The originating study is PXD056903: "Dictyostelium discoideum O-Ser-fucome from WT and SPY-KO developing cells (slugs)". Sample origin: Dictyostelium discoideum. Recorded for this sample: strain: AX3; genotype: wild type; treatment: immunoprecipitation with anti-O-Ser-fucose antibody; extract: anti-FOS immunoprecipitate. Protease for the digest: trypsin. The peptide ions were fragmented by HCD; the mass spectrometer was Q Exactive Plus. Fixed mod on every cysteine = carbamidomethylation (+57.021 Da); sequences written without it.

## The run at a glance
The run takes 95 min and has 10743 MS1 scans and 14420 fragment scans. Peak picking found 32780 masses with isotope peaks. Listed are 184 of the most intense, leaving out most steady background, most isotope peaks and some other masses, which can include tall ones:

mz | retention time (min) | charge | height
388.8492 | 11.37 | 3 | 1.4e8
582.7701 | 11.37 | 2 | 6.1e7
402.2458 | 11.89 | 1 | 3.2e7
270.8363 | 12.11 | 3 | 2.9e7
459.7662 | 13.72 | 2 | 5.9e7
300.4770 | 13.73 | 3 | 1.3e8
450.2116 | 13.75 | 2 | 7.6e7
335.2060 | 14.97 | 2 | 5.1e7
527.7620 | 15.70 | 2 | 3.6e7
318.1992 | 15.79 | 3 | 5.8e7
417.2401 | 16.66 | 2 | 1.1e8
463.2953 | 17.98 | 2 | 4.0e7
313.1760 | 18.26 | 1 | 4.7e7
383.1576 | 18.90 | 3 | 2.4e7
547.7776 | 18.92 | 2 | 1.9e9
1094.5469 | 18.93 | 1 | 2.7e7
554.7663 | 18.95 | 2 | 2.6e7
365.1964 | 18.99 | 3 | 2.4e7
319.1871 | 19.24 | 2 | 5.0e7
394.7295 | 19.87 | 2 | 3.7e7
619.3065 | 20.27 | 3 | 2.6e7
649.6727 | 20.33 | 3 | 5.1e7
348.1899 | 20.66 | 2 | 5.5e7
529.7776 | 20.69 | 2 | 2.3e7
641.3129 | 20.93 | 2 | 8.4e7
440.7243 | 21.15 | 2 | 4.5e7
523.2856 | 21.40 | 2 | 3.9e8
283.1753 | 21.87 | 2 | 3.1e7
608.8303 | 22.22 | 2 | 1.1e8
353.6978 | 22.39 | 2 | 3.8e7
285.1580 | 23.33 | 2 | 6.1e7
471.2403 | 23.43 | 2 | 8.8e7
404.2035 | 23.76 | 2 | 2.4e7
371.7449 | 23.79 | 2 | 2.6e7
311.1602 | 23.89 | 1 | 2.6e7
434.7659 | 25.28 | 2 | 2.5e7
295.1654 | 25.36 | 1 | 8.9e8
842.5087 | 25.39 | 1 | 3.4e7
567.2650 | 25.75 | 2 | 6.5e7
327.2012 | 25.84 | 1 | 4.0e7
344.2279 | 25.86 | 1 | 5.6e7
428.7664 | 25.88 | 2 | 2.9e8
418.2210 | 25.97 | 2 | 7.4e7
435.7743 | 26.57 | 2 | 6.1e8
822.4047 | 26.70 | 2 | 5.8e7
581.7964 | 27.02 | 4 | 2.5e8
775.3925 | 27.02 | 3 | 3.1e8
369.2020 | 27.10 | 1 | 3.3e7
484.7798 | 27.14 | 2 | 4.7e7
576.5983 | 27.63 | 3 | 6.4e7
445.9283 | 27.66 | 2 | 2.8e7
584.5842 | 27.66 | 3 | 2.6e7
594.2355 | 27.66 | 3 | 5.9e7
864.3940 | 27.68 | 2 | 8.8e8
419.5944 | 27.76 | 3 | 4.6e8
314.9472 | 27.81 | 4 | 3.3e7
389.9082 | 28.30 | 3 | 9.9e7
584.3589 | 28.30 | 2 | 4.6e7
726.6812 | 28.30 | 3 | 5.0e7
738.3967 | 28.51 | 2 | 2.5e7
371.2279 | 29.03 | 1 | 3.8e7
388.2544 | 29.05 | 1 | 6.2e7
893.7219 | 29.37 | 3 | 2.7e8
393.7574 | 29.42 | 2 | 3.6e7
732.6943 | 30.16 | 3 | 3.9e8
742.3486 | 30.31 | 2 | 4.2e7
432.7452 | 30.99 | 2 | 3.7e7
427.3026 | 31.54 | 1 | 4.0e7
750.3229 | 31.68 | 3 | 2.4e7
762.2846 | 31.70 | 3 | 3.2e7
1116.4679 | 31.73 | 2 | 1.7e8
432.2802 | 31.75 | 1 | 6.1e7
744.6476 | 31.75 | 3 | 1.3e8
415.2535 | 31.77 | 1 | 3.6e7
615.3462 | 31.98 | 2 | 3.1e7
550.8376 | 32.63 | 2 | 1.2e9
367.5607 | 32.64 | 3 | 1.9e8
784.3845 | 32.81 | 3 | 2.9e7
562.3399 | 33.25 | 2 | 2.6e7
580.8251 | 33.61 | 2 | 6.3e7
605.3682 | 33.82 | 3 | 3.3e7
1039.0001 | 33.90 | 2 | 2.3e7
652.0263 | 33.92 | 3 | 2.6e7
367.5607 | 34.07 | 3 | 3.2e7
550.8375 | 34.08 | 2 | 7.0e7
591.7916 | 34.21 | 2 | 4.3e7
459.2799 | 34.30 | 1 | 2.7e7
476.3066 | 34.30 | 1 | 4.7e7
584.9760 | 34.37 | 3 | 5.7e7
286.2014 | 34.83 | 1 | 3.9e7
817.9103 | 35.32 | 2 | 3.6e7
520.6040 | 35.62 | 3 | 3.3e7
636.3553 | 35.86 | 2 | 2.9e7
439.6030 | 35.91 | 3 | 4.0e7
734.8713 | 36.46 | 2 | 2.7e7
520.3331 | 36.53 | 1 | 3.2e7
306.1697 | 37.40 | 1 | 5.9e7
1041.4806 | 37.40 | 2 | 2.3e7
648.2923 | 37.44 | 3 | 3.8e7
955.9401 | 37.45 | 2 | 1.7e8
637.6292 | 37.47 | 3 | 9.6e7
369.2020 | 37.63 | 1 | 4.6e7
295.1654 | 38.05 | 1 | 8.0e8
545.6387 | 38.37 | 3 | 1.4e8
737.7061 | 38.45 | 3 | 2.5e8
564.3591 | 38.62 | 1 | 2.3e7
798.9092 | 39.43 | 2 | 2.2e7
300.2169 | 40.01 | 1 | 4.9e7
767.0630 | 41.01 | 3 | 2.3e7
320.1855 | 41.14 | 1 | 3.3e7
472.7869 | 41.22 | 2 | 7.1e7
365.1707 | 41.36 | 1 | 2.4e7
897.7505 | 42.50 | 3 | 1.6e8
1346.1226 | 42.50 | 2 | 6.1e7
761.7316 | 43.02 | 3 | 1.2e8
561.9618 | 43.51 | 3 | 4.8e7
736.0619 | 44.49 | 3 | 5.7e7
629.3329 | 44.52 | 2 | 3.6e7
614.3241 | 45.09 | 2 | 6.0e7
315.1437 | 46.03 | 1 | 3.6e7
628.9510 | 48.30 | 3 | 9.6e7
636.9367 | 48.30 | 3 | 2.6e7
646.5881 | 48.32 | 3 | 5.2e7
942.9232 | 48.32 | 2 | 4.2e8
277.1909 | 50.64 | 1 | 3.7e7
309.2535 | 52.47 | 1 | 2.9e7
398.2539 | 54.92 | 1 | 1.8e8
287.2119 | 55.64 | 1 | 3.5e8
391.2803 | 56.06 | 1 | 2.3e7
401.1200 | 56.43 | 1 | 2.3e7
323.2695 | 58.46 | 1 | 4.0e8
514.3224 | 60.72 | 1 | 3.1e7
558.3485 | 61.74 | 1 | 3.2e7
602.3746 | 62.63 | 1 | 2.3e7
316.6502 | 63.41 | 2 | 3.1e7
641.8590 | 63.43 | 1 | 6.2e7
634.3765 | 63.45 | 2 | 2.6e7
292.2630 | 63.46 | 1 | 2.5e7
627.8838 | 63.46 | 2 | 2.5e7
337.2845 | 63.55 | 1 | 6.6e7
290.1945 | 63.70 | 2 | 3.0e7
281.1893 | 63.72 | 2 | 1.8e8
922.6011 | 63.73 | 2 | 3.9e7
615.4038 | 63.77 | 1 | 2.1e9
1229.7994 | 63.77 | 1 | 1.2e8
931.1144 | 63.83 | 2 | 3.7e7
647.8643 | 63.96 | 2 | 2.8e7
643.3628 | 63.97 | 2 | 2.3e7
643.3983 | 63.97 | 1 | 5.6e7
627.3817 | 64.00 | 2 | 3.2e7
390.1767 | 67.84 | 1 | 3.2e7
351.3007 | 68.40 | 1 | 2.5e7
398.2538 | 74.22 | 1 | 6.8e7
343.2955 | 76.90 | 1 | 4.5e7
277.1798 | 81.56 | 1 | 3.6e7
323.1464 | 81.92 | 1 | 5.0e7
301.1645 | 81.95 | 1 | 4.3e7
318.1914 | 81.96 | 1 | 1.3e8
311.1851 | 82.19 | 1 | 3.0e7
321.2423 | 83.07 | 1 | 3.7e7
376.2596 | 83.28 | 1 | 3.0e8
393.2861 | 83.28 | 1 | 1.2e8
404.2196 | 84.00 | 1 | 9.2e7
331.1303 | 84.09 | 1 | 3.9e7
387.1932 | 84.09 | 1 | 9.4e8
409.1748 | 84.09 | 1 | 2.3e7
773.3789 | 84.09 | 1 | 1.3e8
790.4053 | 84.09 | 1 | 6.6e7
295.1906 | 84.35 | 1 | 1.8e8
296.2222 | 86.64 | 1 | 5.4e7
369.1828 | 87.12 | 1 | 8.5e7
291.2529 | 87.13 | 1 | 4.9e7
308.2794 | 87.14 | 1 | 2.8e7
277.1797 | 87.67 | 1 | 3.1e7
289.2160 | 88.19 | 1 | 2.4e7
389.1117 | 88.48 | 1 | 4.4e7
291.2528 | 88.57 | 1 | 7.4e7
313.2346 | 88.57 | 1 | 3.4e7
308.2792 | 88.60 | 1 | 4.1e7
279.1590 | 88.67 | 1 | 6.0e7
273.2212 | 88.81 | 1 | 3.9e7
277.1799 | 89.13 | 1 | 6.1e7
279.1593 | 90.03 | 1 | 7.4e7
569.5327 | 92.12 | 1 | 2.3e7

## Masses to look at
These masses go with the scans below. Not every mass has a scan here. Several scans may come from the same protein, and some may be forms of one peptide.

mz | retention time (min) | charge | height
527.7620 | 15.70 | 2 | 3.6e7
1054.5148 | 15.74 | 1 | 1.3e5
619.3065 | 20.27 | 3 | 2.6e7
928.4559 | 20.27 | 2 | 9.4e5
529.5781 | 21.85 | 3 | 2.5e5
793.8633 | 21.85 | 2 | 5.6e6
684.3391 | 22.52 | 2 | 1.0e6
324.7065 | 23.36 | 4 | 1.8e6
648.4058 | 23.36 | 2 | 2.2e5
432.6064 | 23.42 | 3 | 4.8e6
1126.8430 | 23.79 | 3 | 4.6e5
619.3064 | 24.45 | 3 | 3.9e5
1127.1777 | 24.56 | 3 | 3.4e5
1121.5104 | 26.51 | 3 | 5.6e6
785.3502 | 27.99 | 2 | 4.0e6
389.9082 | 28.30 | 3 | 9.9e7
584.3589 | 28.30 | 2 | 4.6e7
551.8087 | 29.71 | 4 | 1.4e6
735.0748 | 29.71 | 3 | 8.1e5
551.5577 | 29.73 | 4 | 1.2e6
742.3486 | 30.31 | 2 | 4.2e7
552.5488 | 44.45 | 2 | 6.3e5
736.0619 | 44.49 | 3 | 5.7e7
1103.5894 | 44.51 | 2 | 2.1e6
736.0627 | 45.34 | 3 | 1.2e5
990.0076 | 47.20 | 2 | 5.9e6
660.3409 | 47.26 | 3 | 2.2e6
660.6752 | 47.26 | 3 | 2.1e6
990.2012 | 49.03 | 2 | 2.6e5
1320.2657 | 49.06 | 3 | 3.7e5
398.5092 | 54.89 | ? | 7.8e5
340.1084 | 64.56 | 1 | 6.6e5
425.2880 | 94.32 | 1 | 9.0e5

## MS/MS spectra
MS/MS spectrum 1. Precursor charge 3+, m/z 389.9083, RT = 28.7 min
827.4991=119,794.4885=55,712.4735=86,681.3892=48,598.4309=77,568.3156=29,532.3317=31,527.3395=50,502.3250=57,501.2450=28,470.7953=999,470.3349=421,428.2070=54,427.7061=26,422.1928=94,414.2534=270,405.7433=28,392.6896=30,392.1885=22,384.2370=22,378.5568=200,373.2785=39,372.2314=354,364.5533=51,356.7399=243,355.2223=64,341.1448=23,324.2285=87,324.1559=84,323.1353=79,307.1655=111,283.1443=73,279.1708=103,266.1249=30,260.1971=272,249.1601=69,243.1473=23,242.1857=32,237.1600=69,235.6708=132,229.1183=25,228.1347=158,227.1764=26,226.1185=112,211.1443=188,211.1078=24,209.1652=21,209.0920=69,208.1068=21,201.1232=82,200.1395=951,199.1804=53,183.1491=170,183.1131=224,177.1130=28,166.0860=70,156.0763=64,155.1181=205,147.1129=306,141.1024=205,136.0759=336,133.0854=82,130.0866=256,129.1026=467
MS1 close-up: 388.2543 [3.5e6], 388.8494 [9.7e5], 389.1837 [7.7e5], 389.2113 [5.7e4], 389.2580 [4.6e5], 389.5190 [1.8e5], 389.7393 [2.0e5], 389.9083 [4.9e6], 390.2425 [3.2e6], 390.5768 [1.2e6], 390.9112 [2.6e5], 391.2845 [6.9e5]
Best candidate: NILDNKPILK 99%
Fragment assignments: 129.1026 y1-18, 130.0866 y1-17, 147.1129 y1, 183.1491 int PI-28, 199.1804 int IL-28, 200.1395 a2, 201.1232 int LD-28, 211.1078 b2-17, 211.1443 int PI, 227.1764 int IL, 228.1347 b2, 229.1183 int LD, 235.6708 y4^2+, 242.1857 y2-18, 243.1473 int NK, 260.1971 y2, 324.2285 int PIL, 356.7399 y6^2+, 373.2785 y3, 384.2370 p-17^3+, 405.7433 y7-17^2+, 414.2534 y7^2+, 470.3349 y4, 470.7953 y8^2+, 527.3395 y9^2+, 598.4309 y5, 712.4735 y6, 827.4991 y7

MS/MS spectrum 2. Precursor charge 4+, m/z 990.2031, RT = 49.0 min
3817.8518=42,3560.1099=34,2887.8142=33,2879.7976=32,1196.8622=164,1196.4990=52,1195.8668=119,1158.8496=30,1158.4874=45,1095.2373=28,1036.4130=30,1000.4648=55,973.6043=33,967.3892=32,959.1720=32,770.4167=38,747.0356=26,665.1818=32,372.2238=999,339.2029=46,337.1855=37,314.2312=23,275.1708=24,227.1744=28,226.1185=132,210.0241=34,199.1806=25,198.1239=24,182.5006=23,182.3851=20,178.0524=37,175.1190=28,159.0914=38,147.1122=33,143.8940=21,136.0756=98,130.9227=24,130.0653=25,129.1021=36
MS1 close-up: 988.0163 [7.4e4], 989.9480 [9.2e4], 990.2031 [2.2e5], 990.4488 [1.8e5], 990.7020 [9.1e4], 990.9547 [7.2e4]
Best candidate: LLSKPLQWMFSNFDESSSSSSSSSSSYDDGNNIPQK as its M+1 isotope 60%; other 40%
Fragment assignments: 129.1021 y1-18, 136.0756 imm(Y), 147.1122 y1, 159.0914 imm(W), 198.1239 int PQ-28, 199.1806 a2, 226.1185 int PQ, 227.1744 b2, 275.1708 y2, 339.2029 int PLQ, 372.2238 y3, 770.4167 y7, 1000.4648 y9

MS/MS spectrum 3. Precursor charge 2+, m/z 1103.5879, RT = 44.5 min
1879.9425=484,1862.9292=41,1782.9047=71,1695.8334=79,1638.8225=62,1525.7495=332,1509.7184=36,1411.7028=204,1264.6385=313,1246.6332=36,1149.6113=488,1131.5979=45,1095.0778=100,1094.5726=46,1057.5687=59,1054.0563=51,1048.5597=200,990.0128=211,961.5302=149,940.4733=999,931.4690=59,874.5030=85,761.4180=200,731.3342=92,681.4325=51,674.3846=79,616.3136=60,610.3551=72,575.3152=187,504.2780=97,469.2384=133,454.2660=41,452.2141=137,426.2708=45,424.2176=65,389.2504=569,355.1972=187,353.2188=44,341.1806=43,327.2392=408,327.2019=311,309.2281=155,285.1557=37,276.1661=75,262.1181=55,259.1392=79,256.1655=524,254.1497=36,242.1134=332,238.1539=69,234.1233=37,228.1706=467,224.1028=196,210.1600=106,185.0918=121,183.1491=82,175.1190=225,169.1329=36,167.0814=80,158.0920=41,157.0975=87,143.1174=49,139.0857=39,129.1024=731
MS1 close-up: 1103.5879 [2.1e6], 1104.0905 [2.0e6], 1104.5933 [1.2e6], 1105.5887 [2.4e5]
Best candidate: VKVPSGINFDTSSLSVADLTR 99%
Fragment assignments: 157.0975 int PS-28, 158.0920 y1-17, 167.0814 int PS-18, 175.1190 y1, 185.0918 int PS, 210.1600 b2-18, 224.1028 int PSG-18, 228.1706 b2, 234.1233 int NF-28, 242.1134 int PSG, 259.1392 y2-17, 262.1181 int NF, 276.1661 y2, 285.1557 int GIN, 309.2281 b3-18, 327.2392 b3, 341.1806 int VPSG, 355.1972 int PSGI, 389.2504 y3, 469.2384 int PSGIN, 504.2780 y4, 575.3152 y5, 616.3136 int PSGINF, 674.3846 y6, 681.4325 b7, 761.4180 y7, 874.5030 y8, 931.4690 y18-18^2+, 940.4733 y18^2+, 961.5302 y9, 990.0128 y19^2+, 1048.5597 y10, 1054.0563 y20^2+, 1057.5687 b10, 1095.0778 p-17^2+, 1131.5979 y11-18, 1149.6113 y11, 1246.6332 y12-18, 1264.6385 y12, 1411.7028 y13, 1525.7495 y14, 1638.8225 y15, 1862.9292 y18-17, 1879.9425 y18

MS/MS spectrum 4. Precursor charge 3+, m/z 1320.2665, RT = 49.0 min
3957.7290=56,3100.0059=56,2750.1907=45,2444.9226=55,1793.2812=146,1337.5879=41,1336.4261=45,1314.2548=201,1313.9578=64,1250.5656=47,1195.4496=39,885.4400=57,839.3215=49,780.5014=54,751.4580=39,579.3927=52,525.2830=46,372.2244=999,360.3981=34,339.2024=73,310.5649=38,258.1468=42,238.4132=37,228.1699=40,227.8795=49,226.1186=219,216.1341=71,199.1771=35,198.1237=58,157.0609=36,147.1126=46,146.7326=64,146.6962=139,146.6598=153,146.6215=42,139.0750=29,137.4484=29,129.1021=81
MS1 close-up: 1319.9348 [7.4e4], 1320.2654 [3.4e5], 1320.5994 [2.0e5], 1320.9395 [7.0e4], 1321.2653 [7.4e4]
Best candidate: LLSKPLQWMFSNFDESSSSSSSSSSSYDDGNNIPQK as its M+2 isotope 60%; other 40%
Fragment assignments: 129.1021 y1-18, 147.1126 y1, 198.1237 int PQ-28, 199.1771 a2, 216.1341 int SK, 226.1186 int PQ, 258.1468 y2-17, 339.2024 int PLQ, 372.2244 y3, 525.2830 int PLQW, 780.5014 b7, 885.4400 y8, 1250.5656 y11, 1337.5879 y12, 1793.2812 b33^2+

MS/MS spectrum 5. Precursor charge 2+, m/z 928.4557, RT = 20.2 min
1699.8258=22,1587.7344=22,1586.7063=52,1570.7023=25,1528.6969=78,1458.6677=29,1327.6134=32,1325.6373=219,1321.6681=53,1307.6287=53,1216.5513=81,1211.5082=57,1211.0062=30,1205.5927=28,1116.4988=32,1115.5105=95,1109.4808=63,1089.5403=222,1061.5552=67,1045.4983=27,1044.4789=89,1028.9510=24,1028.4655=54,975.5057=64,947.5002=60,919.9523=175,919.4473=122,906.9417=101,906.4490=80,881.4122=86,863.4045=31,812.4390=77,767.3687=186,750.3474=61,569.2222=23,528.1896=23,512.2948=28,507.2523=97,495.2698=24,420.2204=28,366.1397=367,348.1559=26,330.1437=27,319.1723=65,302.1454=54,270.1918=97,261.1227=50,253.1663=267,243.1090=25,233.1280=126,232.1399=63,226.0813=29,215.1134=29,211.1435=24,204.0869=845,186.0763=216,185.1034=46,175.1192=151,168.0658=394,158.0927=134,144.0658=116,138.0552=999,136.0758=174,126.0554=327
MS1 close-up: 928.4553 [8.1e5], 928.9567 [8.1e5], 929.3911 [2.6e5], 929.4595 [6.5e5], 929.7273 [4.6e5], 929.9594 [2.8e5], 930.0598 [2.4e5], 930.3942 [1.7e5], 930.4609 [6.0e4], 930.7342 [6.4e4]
Best candidate: IRQNQTAYNPYSTSGR 99%
Fragment assignments: 136.0758 imm(Y), 158.0927 y1-17, 175.1192 y1, 215.1134 y2-17, 232.1399 y2, 253.1663 b2-17, 270.1918 b2, 302.1454 y3-17, 319.1723 y3, 330.1437 int PYS-18, 348.1559 int PYS, 420.2204 y4, 495.2698 b4-17, 507.2523 y5, 512.2948 b4, 750.3474 y7-17, 767.3687 y7, 812.4390 b7, 863.4045 y8-18, 881.4122 y8, 919.4473 p-18^2+, 919.9523 p-17^2+, 947.5002 a8, 975.5057 b8, 1044.4789 y9, 1061.5552 a9, 1089.5403 b9, 1115.5105 y10, 1216.5513 y11, 1458.6677 y13, 1586.7063 y14

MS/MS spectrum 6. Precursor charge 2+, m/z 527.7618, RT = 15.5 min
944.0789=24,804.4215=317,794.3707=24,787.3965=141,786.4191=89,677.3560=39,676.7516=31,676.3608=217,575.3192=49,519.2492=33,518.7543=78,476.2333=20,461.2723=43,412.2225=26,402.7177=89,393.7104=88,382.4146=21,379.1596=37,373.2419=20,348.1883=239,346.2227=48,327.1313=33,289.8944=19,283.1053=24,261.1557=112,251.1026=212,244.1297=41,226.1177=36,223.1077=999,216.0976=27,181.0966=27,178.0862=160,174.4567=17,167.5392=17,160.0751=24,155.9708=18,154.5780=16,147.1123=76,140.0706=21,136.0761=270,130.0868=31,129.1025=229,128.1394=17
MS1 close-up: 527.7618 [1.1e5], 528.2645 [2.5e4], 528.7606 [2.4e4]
Best candidate: SYQTNISNK 99%
Fragment assignments: 129.1025 y1-18, 130.0868 y1-17, 136.0761 imm(Y), 147.1123 y1, 216.0976 int TN, 223.1077 a2, 244.1297 y2-17, 251.1026 b2, 261.1557 y2, 348.1883 y3, 379.1596 b3, 393.7104 y7-18^2+, 402.7177 y7^2+, 461.2723 y4, 518.7543 p-18^2+, 519.2492 p-17^2+, 575.3192 y5, 676.3608 y6, 786.4191 y7-18, 787.3965 y7-17, 794.3707 b7, 804.4215 y7

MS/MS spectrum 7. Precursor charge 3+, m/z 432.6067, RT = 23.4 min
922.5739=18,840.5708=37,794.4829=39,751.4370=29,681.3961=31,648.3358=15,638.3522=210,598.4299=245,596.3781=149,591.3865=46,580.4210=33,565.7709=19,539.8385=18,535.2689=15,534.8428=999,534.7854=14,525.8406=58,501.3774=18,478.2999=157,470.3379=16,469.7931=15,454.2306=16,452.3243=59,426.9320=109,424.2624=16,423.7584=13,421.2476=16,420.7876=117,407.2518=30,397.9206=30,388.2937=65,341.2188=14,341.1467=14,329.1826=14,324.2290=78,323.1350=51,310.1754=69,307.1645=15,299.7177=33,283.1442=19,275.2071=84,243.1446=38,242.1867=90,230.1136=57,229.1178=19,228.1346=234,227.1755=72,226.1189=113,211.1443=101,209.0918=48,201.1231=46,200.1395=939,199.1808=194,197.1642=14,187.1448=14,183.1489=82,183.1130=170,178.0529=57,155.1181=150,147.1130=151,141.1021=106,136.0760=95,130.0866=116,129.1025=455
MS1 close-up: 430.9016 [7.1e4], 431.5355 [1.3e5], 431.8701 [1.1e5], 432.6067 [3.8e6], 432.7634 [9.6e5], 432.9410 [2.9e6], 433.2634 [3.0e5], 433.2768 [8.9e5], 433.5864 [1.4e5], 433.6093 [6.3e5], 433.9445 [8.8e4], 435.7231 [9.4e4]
Compared with scan 1, this peptide measures about 128.10 Da heavier. Shared peaks include scan 1's b2 and y1. Shifted by that mass, divided by the ion's charge: that scan's y2 to 388.2937 (y3 here), y3 to 501.3774 (y4 here), y4 to 598.4299 (y5 here), y4^2+ to 299.7177 (y5^2+ here), y6 to 840.5708 (y7 here).
Best candidate: NILDNKPILKK 99%
Fragment assignments: 129.1025 y1-18, 130.0866 y1-17, 147.1130 y1, 183.1489 int PI-28, 199.1808 int IL-28, 200.1395 a2, 201.1231 int LD-28, 211.1443 int PI, 227.1755 int IL, 228.1346 b2, 229.1178 int LD, 242.1867 int LK, 243.1446 int NK, 275.2071 y2, 299.7177 y5^2+, 324.2290 int PIL, 341.2188 b3, 388.2937 y3, 420.7876 y7^2+, 426.9320 p-17^3+, 452.3243 int KPIL, 469.7931 y8-17^2+, 478.2999 y8^2+, 501.3774 y4, 525.8406 y9-18^2+, 534.8428 y9^2+, 591.3865 y10^2+, 598.4299 y5, 840.5708 y7

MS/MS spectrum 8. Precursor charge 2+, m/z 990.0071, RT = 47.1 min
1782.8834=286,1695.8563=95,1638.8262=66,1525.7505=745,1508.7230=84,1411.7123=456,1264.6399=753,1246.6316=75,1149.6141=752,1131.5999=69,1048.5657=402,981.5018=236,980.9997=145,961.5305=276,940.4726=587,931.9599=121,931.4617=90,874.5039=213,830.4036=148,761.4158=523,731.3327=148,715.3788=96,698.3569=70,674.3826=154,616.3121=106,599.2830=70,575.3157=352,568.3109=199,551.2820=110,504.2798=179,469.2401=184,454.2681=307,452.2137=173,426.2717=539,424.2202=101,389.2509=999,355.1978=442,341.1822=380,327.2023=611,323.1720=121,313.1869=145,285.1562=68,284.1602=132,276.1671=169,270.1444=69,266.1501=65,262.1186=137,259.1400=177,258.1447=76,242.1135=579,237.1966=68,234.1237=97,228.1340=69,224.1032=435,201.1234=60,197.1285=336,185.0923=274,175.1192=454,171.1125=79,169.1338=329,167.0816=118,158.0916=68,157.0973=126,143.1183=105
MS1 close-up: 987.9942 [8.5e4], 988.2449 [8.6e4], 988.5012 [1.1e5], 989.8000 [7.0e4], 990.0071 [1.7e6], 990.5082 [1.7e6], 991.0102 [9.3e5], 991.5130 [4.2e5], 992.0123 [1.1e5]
Against scan 3, this peptide measures about 227.16 Da lighter. Shared peaks include scan 3's y9, y10, y11, y12, y13, y14, y15 and y18^2+. Moved by the same mass: scan 3's b7 to 454.2681 (b5 here), b10 to 830.4036 (b8 here).
Best candidate: VPSGINFDTSSLSVADLTR 99%
Fragment assignments: 143.1183 int GI-28, 157.0973 int PS-28, 158.0916 y1-17, 167.0816 int PS-18, 169.1338 a2, 171.1125 int GI, 175.1192 y1, 185.0923 int PS, 197.1285 b2, 201.1234 int SL, 224.1032 int PSG-18, 228.1340 int IN, 234.1237 int NF-28, 242.1135 int PSG, 258.1447 int SGI, 259.1400 y2-17, 262.1186 int NF, 266.1501 b3-18, 276.1671 y2, 284.1602 b3, 285.1562 int GIN, 313.1869 a4, 323.1720 b4-18, 341.1822 b4, 355.1978 int PSGI, 389.2509 y3, 426.2717 a5, 454.2681 b5, 469.2401 int PSGIN, 504.2798 y4, 551.2820 b6-17, 568.3109 b6, 575.3157 y5, 616.3121 int PSGINF, 674.3826 y6, 698.3569 b7-17, 715.3788 b7, 761.4158 y7, 830.4036 b8, 874.5039 y8, 931.4617 b9, 931.9599 y18-17^2+, 940.4726 y18^2+, 961.5305 y9, 980.9997 p-18^2+, 981.5018 p-17^2+, 1048.5657 y10, 1131.5999 y11-18, 1149.6141 y11, 1246.6316 y12-18, 1264.6399 y12, 1411.7123 y13, 1508.7230 y14-17, 1525.7505 y14, 1638.8262 y15, 1695.8563 y16, 1782.8834 y17

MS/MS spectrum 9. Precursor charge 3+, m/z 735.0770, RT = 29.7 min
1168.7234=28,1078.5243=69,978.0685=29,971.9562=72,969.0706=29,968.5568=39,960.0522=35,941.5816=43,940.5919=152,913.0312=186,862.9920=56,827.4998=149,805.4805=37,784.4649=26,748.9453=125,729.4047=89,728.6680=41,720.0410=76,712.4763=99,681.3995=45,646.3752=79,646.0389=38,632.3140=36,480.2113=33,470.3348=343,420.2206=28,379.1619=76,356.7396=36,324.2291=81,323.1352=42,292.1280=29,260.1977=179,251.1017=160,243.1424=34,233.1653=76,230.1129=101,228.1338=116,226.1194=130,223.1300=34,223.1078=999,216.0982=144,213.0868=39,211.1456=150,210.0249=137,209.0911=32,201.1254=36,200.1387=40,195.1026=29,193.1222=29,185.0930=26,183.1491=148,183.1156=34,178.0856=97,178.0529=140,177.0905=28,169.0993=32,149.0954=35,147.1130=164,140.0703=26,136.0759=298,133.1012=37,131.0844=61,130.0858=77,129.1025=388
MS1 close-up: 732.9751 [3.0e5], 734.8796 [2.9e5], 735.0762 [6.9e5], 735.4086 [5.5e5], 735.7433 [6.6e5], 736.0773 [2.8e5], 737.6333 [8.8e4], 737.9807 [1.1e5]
Against scan 1, this peptide measures about 1035.51 Da heavier. Shared peaks include scan 1's y1, y2, y4, y6, y6^2+ and y7.
Best candidate: SYQTNISNKNILDNKPILK 99%
Fragment assignments: 129.1025 y1-18, 130.0858 y1-17, 136.0759 imm(Y), 147.1130 y1, 183.1491 int PI-28, 200.1387 int NI-28, 201.1254 int IS, 211.1456 int PI, 216.0982 int TN, 223.1078 a2, 228.1338 int NI, 230.1129 int QT, 251.1017 b2, 260.1977 y2, 292.1280 int YQ, 324.2291 int PIL, 356.7396 y6^2+, 379.1619 b3, 470.3348 y4, 480.2113 b4, 712.4763 y6, 729.4047 p-17^3+, 748.9453 y13^2+, 805.4805 y14^2+, 827.4998 y7, 913.0312 y16^2+, 940.5919 y8, 968.5568 y17-17^2+

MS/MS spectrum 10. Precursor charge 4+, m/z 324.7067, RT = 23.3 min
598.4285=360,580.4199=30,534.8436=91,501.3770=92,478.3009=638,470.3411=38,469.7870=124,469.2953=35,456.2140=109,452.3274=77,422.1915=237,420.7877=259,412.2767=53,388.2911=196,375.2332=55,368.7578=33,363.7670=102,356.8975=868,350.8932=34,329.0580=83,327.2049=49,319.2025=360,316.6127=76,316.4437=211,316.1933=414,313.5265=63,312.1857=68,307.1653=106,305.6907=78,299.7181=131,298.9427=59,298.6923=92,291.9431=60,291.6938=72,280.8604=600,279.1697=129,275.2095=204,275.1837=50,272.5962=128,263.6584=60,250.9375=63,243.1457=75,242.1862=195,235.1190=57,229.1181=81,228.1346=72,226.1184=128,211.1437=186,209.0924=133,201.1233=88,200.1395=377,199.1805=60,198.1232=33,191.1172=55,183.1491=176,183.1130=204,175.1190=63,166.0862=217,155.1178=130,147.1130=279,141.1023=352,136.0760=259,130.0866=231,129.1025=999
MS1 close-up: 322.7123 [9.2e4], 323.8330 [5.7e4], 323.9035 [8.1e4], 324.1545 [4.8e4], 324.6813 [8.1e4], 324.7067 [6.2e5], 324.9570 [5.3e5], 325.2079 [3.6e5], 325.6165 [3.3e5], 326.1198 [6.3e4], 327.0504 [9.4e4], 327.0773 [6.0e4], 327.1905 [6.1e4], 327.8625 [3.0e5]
The same neutral mass as scan 7, in a different charge state and at about the same time. The peaks in common include that scan's y2, y3, y4, y5, y5^2+, y7^2+, y8^2+ and y9^2+.
Best candidate: NILDNKPILKK 99%
Fragment assignments: 129.1025 y1-18, 130.0866 y1-17, 147.1130 y1, 183.1491 int PI-28, 200.1395 a2, 201.1233 int LD-28, 211.1437 int PI, 228.1346 b2, 229.1181 int LD, 242.1862 int LK, 243.1457 int NK, 275.2095 y2, 280.8604 y7^3+, 299.7181 y5^2+, 319.2025 y8^3+, 356.8975 y9^3+, 363.7670 y6^2+, 388.2911 y3, 412.2767 y7-17^2+, 420.7877 y7^2+, 452.3274 int KPIL, 469.2953 y8-18^2+, 469.7870 y8-17^2+, 478.3009 y8^2+, 501.3770 y4, 534.8436 y9^2+, 598.4285 y5

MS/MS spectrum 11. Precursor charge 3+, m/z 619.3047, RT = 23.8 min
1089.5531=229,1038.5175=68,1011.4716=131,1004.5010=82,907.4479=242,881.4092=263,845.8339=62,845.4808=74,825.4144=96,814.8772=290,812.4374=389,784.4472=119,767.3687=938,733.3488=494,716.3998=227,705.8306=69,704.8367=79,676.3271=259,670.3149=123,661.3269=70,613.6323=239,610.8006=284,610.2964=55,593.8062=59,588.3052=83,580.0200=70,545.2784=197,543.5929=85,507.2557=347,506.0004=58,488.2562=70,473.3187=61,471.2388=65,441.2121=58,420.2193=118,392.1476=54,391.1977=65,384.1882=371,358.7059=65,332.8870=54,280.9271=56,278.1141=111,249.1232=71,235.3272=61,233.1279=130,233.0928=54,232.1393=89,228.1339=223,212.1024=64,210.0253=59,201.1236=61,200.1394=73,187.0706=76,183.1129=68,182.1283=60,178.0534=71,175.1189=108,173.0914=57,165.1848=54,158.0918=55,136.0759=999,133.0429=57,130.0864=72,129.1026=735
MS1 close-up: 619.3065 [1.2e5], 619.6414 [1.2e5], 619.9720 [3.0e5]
Same neutral mass as scan 5, in a different charge state, but 4 min later. The peaks in common include scan 5's b7, b9, y1, y2, y4, y5, y7 and y8.
Best candidate: IRQNQTAYNPYSTSGR 99%
Fragment assignments: 136.0759 imm(Y), 158.0918 y1-17, 173.0914 int TA, 175.1189 y1, 212.1024 int NP, 232.1393 y2, 278.1141 int YN, 384.1882 y7^2+, 420.2193 y4, 441.2121 y8^2+, 488.2562 b8^2+, 507.2557 y5, 545.2784 b9^2+, 593.8062 b10^2+, 613.6323 p-17^3+, 670.3149 y6, 767.3687 y7, 784.4472 a7, 812.4374 b7, 881.4092 y8, 1089.5531 b9

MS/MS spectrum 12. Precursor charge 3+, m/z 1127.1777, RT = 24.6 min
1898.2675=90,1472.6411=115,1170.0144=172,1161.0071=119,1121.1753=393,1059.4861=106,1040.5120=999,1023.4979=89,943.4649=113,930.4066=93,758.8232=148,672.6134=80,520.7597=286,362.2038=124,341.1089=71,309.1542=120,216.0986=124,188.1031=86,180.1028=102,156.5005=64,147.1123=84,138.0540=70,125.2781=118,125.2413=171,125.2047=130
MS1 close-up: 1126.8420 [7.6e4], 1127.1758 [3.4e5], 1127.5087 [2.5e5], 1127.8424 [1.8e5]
Best candidate: NTINSERDESENGSLLM[Oxidation]NGSSSPPNNQQTNK as its M+1 isotope 55%; other 45%
Fragment assignments: 147.1123 y1, 188.1031 a2, 216.0986 b2, 309.1542 int PPN, 362.2038 y3, 520.7597 y9^2+, 758.8232 b14-17^2+, 943.4649 y8, 1023.4979 y9-17, 1040.5120 y9, 1059.4861 b9, 1121.1753 p-17^3+, 1161.0071 b22-18^2+, 1170.0144 b22^2+

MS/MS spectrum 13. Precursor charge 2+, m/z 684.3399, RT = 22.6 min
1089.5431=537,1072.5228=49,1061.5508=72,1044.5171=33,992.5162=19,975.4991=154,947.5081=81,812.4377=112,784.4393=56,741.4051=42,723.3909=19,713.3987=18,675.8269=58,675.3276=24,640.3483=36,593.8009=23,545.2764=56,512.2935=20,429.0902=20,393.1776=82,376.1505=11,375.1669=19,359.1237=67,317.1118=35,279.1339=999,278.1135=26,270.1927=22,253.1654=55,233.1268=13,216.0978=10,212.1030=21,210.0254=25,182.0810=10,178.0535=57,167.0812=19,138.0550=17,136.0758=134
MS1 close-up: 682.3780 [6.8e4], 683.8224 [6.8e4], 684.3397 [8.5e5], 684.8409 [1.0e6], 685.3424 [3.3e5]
Compared with scan 11, the neutral mass is about 488.23 Da lighter. The peaks in common include that scan's b7, b9, b9^2+ and b10^2+. Moved by the same mass: that scan's y7 to 279.1339 (y2 here), y8 to 393.1776 (y3 here).
Best candidate: IRQNQTAYNPY 99%
Fragment assignments: 136.0758 imm(Y), 182.0810 y1, 212.1030 int NP, 253.1654 b2-17, 270.1927 b2, 278.1135 int YN, 279.1339 y2, 375.1669 y3-18, 376.1505 y3-17, 393.1776 y3, 512.2935 b4, 545.2764 b9^2+, 593.8009 b10^2+, 640.3483 b5, 675.3276 p-18^2+, 675.8269 p-17^2+, 723.3909 b6-18, 741.4051 b6, 784.4393 a7, 812.4377 b7, 947.5081 a8, 975.4991 b8, 1061.5508 a9, 1072.5228 b9-17, 1089.5431 b9

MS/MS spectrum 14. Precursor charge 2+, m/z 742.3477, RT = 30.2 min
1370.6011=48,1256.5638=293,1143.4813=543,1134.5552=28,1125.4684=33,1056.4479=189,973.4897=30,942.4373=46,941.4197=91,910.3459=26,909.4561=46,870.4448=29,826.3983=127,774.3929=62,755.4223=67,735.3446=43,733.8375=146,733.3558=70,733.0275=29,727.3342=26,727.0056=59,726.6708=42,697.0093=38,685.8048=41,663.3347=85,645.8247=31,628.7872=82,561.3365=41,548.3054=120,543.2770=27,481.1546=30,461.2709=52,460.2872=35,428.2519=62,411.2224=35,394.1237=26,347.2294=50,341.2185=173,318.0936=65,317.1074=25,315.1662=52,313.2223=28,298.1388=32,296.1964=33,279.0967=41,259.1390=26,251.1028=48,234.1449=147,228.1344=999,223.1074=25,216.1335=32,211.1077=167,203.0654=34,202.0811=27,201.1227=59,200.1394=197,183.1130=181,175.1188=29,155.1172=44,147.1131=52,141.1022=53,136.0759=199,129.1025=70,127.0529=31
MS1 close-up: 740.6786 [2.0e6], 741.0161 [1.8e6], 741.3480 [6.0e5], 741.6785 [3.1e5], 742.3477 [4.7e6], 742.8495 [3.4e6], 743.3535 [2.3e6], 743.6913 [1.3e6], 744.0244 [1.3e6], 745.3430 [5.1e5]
Best candidate: INISDDYDSNLSK 99%
Fragment assignments: 129.1025 y1-18, 136.0759 imm(Y), 147.1131 y1, 183.1130 int IS-18, 200.1394 a2, 201.1227 int IS, 202.0811 int SN, 203.0654 int SD, 211.1077 b2-17, 216.1335 y2-18, 228.1344 b2, 234.1449 y2, 251.1028 int DY-28, 279.0967 int DY, 313.2223 a3, 315.1662 int NIS, 317.1074 int DSN, 318.0936 int SDD, 341.2185 b3, 347.2294 y3, 394.1237 int DDY, 411.2224 b4-17, 428.2519 b4, 461.2709 y4, 481.1546 int SDDY, 543.2770 b5, 548.3054 y5, 628.7872 y11^2+, 663.3347 y6, 685.8048 y12^2+, 733.8375 p-17^2+, 826.3983 y7, 941.4197 y8, 1056.4479 y9, 1125.4684 y10-18, 1143.4813 y10, 1256.5638 y11, 1370.6011 y12

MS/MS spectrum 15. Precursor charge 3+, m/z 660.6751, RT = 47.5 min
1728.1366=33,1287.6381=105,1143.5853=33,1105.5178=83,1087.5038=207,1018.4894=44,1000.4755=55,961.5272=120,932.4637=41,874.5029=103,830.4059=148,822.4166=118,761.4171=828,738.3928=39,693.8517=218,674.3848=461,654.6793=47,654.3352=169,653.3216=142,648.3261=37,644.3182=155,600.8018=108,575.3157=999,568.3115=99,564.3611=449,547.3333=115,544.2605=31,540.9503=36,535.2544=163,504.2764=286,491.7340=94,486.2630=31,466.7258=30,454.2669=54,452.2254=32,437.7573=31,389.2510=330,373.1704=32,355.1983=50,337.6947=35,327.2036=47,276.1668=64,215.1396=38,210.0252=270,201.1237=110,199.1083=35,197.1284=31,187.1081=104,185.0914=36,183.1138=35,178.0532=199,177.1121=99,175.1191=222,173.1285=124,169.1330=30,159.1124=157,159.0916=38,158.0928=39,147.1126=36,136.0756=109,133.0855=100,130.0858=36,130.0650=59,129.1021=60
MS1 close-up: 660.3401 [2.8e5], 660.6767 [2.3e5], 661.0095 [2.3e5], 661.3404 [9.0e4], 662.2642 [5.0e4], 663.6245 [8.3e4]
Best candidate: VPSGINFDTSSLSVADLTR as its M+1 isotope 99%
Fragment assignments: 158.0928 y1-17, 159.1124 int SV-28, 169.1330 a2, 173.1285 int SL-28, 175.1191 y1, 183.1138 int SL-18, 185.0914 int PS, 187.1081 int SV, 197.1284 b2, 201.1237 int SL, 215.1396 int LT, 276.1668 y2, 337.6947 y6^2+, 355.1983 int PSGI, 373.1704 int SVAD, 389.2510 y3, 437.7573 y8^2+, 454.2669 b5, 486.2630 y4-18, 504.2764 y4, 568.3115 b6, 575.3157 y5, 654.3352 p-18^3+, 674.3848 y6, 761.4171 y7, 830.4059 b8, 874.5029 y8, 961.5272 y9, 1000.4755 b10-18, 1018.4894 b10, 1087.5038 b11-18, 1105.5178 b11

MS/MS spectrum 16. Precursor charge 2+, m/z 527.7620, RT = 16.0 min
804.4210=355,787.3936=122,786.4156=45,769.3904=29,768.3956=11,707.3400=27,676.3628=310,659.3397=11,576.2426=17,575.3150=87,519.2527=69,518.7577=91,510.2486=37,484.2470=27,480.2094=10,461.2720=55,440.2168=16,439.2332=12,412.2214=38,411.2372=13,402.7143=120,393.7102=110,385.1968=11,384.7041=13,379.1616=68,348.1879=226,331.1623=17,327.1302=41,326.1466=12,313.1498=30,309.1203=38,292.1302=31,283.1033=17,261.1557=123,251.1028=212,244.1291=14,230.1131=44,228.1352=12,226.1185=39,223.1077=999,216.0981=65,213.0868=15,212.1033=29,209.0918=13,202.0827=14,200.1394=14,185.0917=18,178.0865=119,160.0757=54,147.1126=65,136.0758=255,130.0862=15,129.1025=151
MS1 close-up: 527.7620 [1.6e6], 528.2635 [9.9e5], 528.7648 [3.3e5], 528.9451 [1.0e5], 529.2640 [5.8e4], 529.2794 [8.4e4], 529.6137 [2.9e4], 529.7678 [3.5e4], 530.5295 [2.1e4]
Same precursor as scan 6. Shared peaks include that scan's y1, y2, y3, y4, y5, y6, y7 and y7^2+.
Best candidate: SYQTNISNK 99%
Fragment assignments: 129.1025 y1-18, 130.0862 y1-17, 136.0758 imm(Y), 147.1126 y1, 200.1394 int NI-28, 202.0827 int SN, 212.1033 int QT-18, 216.0981 int TN, 223.1077 a2, 228.1352 int NI, 230.1131 int QT, 244.1291 y2-17, 251.1028 b2, 261.1557 y2, 292.1302 int YQ, 331.1623 y3-17, 348.1879 y3, 379.1616 b3, 393.7102 y7-18^2+, 402.7143 y7^2+, 461.2720 y4, 480.2094 b4, 484.2470 y8^2+, 518.7577 p-18^2+, 519.2527 p-17^2+, 575.3150 y5, 576.2426 b5-18, 659.3397 y6-17, 676.3628 y6, 707.3400 b6, 786.4156 y7-18, 787.3936 y7-17, 804.4210 y7

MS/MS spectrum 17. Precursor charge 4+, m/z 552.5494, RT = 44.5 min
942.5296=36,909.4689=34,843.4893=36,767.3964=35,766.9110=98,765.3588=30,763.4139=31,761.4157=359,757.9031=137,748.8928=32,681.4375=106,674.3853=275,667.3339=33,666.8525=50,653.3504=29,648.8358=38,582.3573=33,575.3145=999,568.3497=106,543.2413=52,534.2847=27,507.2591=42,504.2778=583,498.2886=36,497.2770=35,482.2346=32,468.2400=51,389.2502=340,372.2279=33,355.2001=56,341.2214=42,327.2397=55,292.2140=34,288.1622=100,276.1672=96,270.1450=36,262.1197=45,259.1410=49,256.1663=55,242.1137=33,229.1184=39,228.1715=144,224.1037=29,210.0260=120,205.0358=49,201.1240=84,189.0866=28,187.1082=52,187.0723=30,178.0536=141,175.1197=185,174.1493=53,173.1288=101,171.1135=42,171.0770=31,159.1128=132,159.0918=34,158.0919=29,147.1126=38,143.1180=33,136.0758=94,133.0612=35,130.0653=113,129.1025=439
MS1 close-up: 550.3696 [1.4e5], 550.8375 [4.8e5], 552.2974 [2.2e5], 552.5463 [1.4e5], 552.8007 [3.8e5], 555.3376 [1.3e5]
Best candidate: VKVPSGINFDTSSLSVADLTR as its M+1 isotope 98%
Fragment assignments: 143.1180 int GI-28, 158.0919 y1-17, 159.1128 int SV-28, 171.0770 int TS-18, 171.1135 int GI, 173.1288 int SL-28, 175.1197 y1, 187.0723 int AD, 187.1082 int SV, 189.0866 int TS, 201.1240 int SL, 224.1037 int PSG-18, 228.1715 b2, 229.1184 int DL, 242.1137 int PSG, 256.1663 b5^2+, 259.1410 y2-17, 262.1197 int NF, 276.1672 y2, 288.1622 y5^2+, 327.2397 b3, 341.2214 b7^2+, 355.2001 int PSGI, 372.2279 y3-17, 389.2502 y3, 504.2778 y4, 568.3497 b6, 575.3145 y5, 666.8525 b13^2+, 674.3853 y6, 681.4375 b7, 757.9031 b15-18^2+, 761.4157 y7, 766.9110 b15^2+, 909.4689 b18^2+, 942.5296 b9

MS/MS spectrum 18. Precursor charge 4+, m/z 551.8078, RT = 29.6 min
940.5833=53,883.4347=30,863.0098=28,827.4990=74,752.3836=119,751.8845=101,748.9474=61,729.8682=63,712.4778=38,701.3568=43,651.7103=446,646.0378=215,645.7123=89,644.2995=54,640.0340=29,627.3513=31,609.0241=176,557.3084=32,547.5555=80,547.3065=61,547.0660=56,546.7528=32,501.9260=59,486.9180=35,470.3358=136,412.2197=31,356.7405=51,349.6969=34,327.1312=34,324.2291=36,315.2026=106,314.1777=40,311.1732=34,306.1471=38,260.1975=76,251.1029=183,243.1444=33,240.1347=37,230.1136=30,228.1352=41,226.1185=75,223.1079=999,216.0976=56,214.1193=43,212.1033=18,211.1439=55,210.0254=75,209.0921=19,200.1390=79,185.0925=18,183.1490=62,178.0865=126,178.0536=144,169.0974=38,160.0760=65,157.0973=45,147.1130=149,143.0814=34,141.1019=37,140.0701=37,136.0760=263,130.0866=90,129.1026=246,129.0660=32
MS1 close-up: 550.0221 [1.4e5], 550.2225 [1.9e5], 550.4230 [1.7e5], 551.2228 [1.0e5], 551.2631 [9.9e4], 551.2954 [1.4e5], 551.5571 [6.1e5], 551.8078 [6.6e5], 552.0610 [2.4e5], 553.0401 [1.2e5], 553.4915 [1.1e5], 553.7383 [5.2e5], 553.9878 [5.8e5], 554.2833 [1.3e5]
Best candidate: SYQTNISNKNILDNKPILK as its M+1 isotope 98%
Fragment assignments: 129.1026 y1-18, 130.0866 y1-17, 136.0760 imm(Y), 147.1130 y1, 183.1490 int PI-28, 200.1390 int NI-28, 211.1439 int PI, 212.1033 int QT-18, 216.0976 int TN, 223.1079 a2, 228.1352 int NI, 230.1136 int QT, 243.1444 int NK, 251.1029 b2, 260.1975 y2, 324.2291 int PIL, 356.7405 y6^2+, 470.3358 y4, 547.3065 p-17^4+, 547.5555 p-17^4+ iso1, 609.0241 y16^3+, 651.7103 y17^3+, 712.4778 y6, 748.9474 y13^2+, 827.4990 y7, 940.5833 y8

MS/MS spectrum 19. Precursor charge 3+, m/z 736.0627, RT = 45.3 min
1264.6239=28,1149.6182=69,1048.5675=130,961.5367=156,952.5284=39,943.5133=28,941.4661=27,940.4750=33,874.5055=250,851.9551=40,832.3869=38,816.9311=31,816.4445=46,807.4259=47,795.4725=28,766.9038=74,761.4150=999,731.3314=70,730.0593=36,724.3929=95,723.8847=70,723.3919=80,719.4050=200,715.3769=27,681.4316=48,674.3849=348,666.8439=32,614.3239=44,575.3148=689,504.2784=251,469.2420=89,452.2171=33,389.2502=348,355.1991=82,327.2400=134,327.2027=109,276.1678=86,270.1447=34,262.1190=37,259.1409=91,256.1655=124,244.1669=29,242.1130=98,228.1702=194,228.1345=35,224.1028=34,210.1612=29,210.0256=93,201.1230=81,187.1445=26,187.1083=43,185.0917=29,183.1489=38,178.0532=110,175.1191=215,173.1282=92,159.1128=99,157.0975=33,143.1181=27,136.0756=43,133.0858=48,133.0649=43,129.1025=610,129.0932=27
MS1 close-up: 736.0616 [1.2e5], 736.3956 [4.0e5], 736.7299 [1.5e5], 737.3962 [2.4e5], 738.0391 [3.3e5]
The same neutral mass as scan 3, in a different charge state. The peaks in common include that scan's y5, y6, y7, y8, y9, y10, y11 and y18^2+.
Best candidate: VKVPSGINFDTSSLSVADLTR 98%
Fragment assignments: 157.0975 int PS-28, 159.1128 int SV-28, 173.1282 int SL-28, 175.1191 y1, 185.0917 int PS, 187.1083 int SV, 201.1230 int SL, 210.1612 b2-18, 224.1028 int PSG-18, 228.1345 int IN, 228.1702 b2, 242.1130 int PSG, 256.1655 b5^2+, 259.1409 y2-17, 262.1190 int NF, 276.1678 y2, 327.2400 b3, 355.1991 int PSGI, 389.2502 y3, 469.2420 int PSGIN, 504.2784 y4, 575.3148 y5, 614.3239 b12-18^2+, 666.8439 b13^2+, 674.3849 y6, 681.4316 b7, 723.3919 b14^2+, 730.0593 p-18^3+, 761.4150 y7, 766.9038 b15^2+, 795.4725 b8, 807.4259 b16-18^2+, 816.4445 b16^2+, 851.9551 b17^2+, 874.5055 y8, 940.4750 y18^2+, 943.5133 y9-18, 961.5367 y9, 1048.5675 y10, 1149.6182 y11

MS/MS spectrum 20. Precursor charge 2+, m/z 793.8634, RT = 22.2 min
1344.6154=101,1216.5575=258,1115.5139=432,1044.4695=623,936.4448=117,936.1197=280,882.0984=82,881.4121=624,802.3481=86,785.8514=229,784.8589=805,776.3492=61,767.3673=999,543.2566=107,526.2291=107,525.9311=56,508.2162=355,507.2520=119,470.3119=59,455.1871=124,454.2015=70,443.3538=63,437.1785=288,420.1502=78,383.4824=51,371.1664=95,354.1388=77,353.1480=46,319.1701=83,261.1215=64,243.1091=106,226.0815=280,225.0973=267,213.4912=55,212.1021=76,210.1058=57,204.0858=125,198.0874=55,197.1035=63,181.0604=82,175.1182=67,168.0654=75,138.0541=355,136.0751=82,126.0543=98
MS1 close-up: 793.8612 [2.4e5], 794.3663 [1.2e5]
Relative to scan 11, the neutral mass is about 269.18 Da lighter. The peaks in common include scan 11's y1, y5, y7 and y8. Moved by the same mass: scan 11's b7 to 543.2566 (b5 here).
Best candidate: QNQTAYNPYSTSGR 99%
Fragment assignments: 136.0751 imm(Y), 175.1182 y1, 212.1021 int NP, 225.0973 b2-18, 226.0815 b2-17, 243.1091 b2, 261.1215 int PY, 319.1701 y3, 354.1388 b3-17, 371.1664 b3, 454.2015 b4-18, 455.1871 b4-17, 507.2520 y5, 526.2291 b5-17, 543.2566 b5, 767.3673 y7, 784.8589 p-18^2+, 802.3481 b7-18, 881.4121 y8, 1044.4695 y9, 1115.5139 y10, 1216.5575 y11, 1344.6154 y12

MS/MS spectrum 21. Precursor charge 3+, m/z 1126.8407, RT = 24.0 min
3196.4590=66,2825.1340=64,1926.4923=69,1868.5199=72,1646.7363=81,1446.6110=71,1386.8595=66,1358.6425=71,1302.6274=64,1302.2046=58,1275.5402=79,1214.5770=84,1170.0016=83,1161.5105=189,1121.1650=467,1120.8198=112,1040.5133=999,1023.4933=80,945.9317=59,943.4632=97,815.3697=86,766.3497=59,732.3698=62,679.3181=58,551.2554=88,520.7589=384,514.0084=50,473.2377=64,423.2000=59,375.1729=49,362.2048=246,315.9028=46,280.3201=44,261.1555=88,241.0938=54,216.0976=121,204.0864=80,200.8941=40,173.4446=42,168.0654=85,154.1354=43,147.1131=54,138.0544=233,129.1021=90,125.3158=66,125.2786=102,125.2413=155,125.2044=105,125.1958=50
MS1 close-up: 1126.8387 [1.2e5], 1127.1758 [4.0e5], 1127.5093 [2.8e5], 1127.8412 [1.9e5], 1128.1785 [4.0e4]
Best candidate: NTINSERDESENGSLLM[Oxidation]NGSSSPPNNQQTNK 90%
Fragment assignments: 129.1021 y1-18, 147.1131 y1, 216.0976 b2, 261.1555 y2, 362.2048 y3, 375.1729 int LM[Oxidation]N, 423.2000 int PPNN, 473.2377 y4-17, 520.7589 y9^2+, 551.2554 int PPNNQ, 679.3181 int PPNNQQ, 732.3698 y6, 943.4632 y8, 1023.4933 y9-17, 1040.5133 y9, 1120.8198 p-18^3+, 1121.1650 p-17^3+, 1161.5105 b22-17^2+, 1170.0016 b22^2+, 1214.5770 y11, 1275.5402 b11, 1358.6425 y13, 1446.6110 b13, 1646.7363 b15

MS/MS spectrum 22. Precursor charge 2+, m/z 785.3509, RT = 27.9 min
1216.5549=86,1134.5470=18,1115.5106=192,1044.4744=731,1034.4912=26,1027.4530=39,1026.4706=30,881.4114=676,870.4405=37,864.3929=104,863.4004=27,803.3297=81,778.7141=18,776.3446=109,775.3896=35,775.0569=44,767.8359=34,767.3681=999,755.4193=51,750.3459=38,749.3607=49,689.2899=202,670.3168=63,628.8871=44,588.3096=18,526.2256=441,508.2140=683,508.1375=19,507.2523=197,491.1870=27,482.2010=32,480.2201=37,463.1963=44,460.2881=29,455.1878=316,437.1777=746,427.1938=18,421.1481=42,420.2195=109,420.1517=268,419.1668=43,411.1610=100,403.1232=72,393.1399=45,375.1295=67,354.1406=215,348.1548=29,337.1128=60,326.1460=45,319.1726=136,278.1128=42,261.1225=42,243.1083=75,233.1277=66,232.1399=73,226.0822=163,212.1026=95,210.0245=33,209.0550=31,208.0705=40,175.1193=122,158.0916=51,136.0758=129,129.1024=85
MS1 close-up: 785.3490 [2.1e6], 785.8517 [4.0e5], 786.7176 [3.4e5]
Compared with scan 20, this peptide measures about 17.02 Da lighter. The peaks in common include scan 20's y1, y3, y5, y7, y8, y9, y10 and y11. Moved by the same mass: that scan's b2 to 226.0822, b3 to 354.1406, b5 to 526.2256.
Best candidate: [Gln->pyro-Glu]-QNQTAYNPYSTSGR 99%
Fragment assignments: 136.0758 imm(Y), 158.0916 y1-17, 175.1193 y1, 208.0705 b2-18, 209.0550 b2-17, 212.1026 int NP, 226.0822 b2, 232.1399 y2, 233.1277 int PY-28, 243.1083 int NQ, 261.1225 int PY, 278.1128 int YN, 319.1726 y3, 326.1460 a3, 337.1128 b3-17, 348.1548 int PYS, 354.1406 b3, 420.2195 y4, 427.1938 a4, 437.1777 b4-18, 455.1878 b4, 507.2523 y5, 508.2140 b5-18, 526.2256 b5, 670.3168 y6, 689.2899 b6, 749.3607 y7-18, 750.3459 y7-17, 767.3681 y7, 776.3446 p-18^2+, 803.3297 b7, 863.4004 y8-18, 881.4114 y8, 1026.4706 y9-18, 1027.4530 y9-17, 1044.4744 y9, 1115.5106 y10, 1216.5549 y11

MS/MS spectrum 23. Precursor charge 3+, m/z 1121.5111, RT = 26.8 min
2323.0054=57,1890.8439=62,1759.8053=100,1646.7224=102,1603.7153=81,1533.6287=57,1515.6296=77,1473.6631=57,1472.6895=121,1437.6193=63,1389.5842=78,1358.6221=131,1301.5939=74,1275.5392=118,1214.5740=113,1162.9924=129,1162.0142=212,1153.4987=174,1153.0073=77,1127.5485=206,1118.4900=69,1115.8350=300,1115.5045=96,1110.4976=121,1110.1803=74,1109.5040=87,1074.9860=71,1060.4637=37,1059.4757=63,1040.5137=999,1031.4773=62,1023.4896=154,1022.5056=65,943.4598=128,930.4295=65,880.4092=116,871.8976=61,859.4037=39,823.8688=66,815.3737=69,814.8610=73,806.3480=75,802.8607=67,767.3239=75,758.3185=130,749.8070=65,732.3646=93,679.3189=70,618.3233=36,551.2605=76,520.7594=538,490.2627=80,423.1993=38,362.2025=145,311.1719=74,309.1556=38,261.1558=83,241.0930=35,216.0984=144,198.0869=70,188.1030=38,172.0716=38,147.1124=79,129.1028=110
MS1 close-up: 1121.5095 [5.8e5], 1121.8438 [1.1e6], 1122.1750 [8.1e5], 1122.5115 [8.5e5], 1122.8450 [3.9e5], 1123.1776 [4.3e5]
Relative to scan 21, the neutral mass is about 15.99 Da lighter. Recurring here: scan 21's y2, y3, y6, y8, y9, y9^2+, y11 and y13. Moved by the same mass, divided by the ion's charge: scan 21's b22^2+ to 1162.0142.
Best candidate: NTINSERDESENGSLLMNGSSSPPNNQQTNK 99%
Fragment assignments: 129.1028 y1-18, 147.1124 y1, 172.0716 int NG, 188.1030 a2, 198.0869 b2-18, 216.0984 b2, 261.1558 y2, 309.1556 int PPN, 311.1719 b3-18, 362.2025 y3, 423.1993 int PPNN, 490.2627 y4, 520.7594 y9^2+, 551.2605 int PPNNQ, 618.3233 y5, 679.3189 int PPNNQQ, 732.3646 y6, 758.3185 b14-18^2+, 767.3239 b14^2+, 814.8610 b15-18^2+, 823.8688 b15^2+, 871.8976 b16-17^2+, 880.4092 b16^2+, 930.4295 b8, 943.4598 y8, 1022.5056 y9-18, 1023.4896 y9-17, 1031.4773 b19^2+, 1040.5137 y9, 1059.4757 b9, 1074.9860 b20^2+, 1109.5040 b21-18^2+, 1115.5045 p-18^3+, 1115.8350 p-17^3+, 1118.4900 b21^2+, 1127.5485 y10, 1153.0073 b22-18^2+, 1153.4987 b22-17^2+, 1162.0142 b22^2+, 1214.5740 y11, 1275.5392 b11, 1301.5939 y12, 1358.6221 y13, 1389.5842 b12, 1472.6895 y14, 1515.6296 b14-18, 1533.6287 b14, 1603.7153 y15, 1646.7224 b15, 1759.8053 b16, 1890.8439 b17, 2323.0054 b22

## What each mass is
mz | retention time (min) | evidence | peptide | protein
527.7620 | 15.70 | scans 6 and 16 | SYQTNISNK | DDB_G0274915
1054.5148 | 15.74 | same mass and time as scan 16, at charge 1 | SYQTNISNK | DDB_G0274915
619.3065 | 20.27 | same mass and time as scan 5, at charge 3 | IRQNQTAYNPYSTSGR | DDB_G0274915
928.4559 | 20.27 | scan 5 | IRQNQTAYNPYSTSGR | DDB_G0274915
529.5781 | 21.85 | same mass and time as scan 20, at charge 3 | QNQTAYNPYSTSGR | DDB_G0274915
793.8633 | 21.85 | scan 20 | QNQTAYNPYSTSGR | DDB_G0274915
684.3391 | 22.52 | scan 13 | IRQNQTAYNPY | DDB_G0274915
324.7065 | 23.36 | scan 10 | NILDNKPILKK | DDB_G0274915
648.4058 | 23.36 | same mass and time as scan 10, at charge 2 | NILDNKPILKK | DDB_G0274915
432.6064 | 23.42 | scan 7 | NILDNKPILKK | DDB_G0274915
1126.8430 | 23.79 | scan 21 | NTINSERDESENGSLLM[Oxidation]NGSSSPPNNQQTNK | DDB_G0274915
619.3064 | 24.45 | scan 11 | IRQNQTAYNPYSTSGR | DDB_G0274915
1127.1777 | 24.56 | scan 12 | NTINSERDESENGSLLM[Oxidation]NGSSSPPNNQQTNK as its M+1 isotope (uncertain) | DDB_G0274915, if the peptide is right
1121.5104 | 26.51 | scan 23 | NTINSERDESENGSLLMNGSSSPPNNQQTNK | DDB_G0274915
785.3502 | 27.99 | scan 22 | [Gln->pyro-Glu]-QNQTAYNPYSTSGR | DDB_G0274915
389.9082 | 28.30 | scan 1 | NILDNKPILK | DDB_G0274915
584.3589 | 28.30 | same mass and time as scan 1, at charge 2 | NILDNKPILK | DDB_G0274915
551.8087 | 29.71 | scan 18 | SYQTNISNKNILDNKPILK as its M+1 isotope | DDB_G0274915
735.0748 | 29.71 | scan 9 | SYQTNISNKNILDNKPILK | DDB_G0274915
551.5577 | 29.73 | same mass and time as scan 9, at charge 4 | SYQTNISNKNILDNKPILK | DDB_G0274915
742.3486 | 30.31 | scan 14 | INISDDYDSNLSK | DDB_G0274915
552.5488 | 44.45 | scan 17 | VKVPSGINFDTSSLSVADLTR as its M+1 isotope | DDB_G0274915
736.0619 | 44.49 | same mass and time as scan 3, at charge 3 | VKVPSGINFDTSSLSVADLTR | DDB_G0274915
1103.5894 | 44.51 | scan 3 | VKVPSGINFDTSSLSVADLTR | DDB_G0274915
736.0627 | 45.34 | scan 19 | VKVPSGINFDTSSLSVADLTR | DDB_G0274915
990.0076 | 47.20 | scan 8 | VPSGINFDTSSLSVADLTR | DDB_G0274915
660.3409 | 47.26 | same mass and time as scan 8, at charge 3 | VPSGINFDTSSLSVADLTR | DDB_G0274915
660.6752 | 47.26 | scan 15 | VPSGINFDTSSLSVADLTR as its M+1 isotope | DDB_G0274915
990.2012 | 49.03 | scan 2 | LLSKPLQWMFSNFDESSSSSSSSSSSYDDGNNIPQK as its M+1 isotope (uncertain) | DDB_G0274915, if the peptide is right
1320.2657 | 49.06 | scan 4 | LLSKPLQWMFSNFDESSSSSSSSSSSYDDGNNIPQK as its M+2 isotope (uncertain) | DDB_G0274915, if the peptide is right
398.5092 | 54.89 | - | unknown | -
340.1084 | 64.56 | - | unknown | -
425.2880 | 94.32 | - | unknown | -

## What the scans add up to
- Scans 1, 3, 5, 6, 7, 8, 9, 10, 11, 13, 14, 15, 16, 17, 18, 19, 20, 21, 22 and 23: 11 peptides of Nuclear pore complex protein DDB_G0274915 (DDB_G0274915, Q555D2). These scans cover residues 5-20, 24-54 and 145-198 of its 1839 residues. Scans 2, 4 and 12 may belong here too.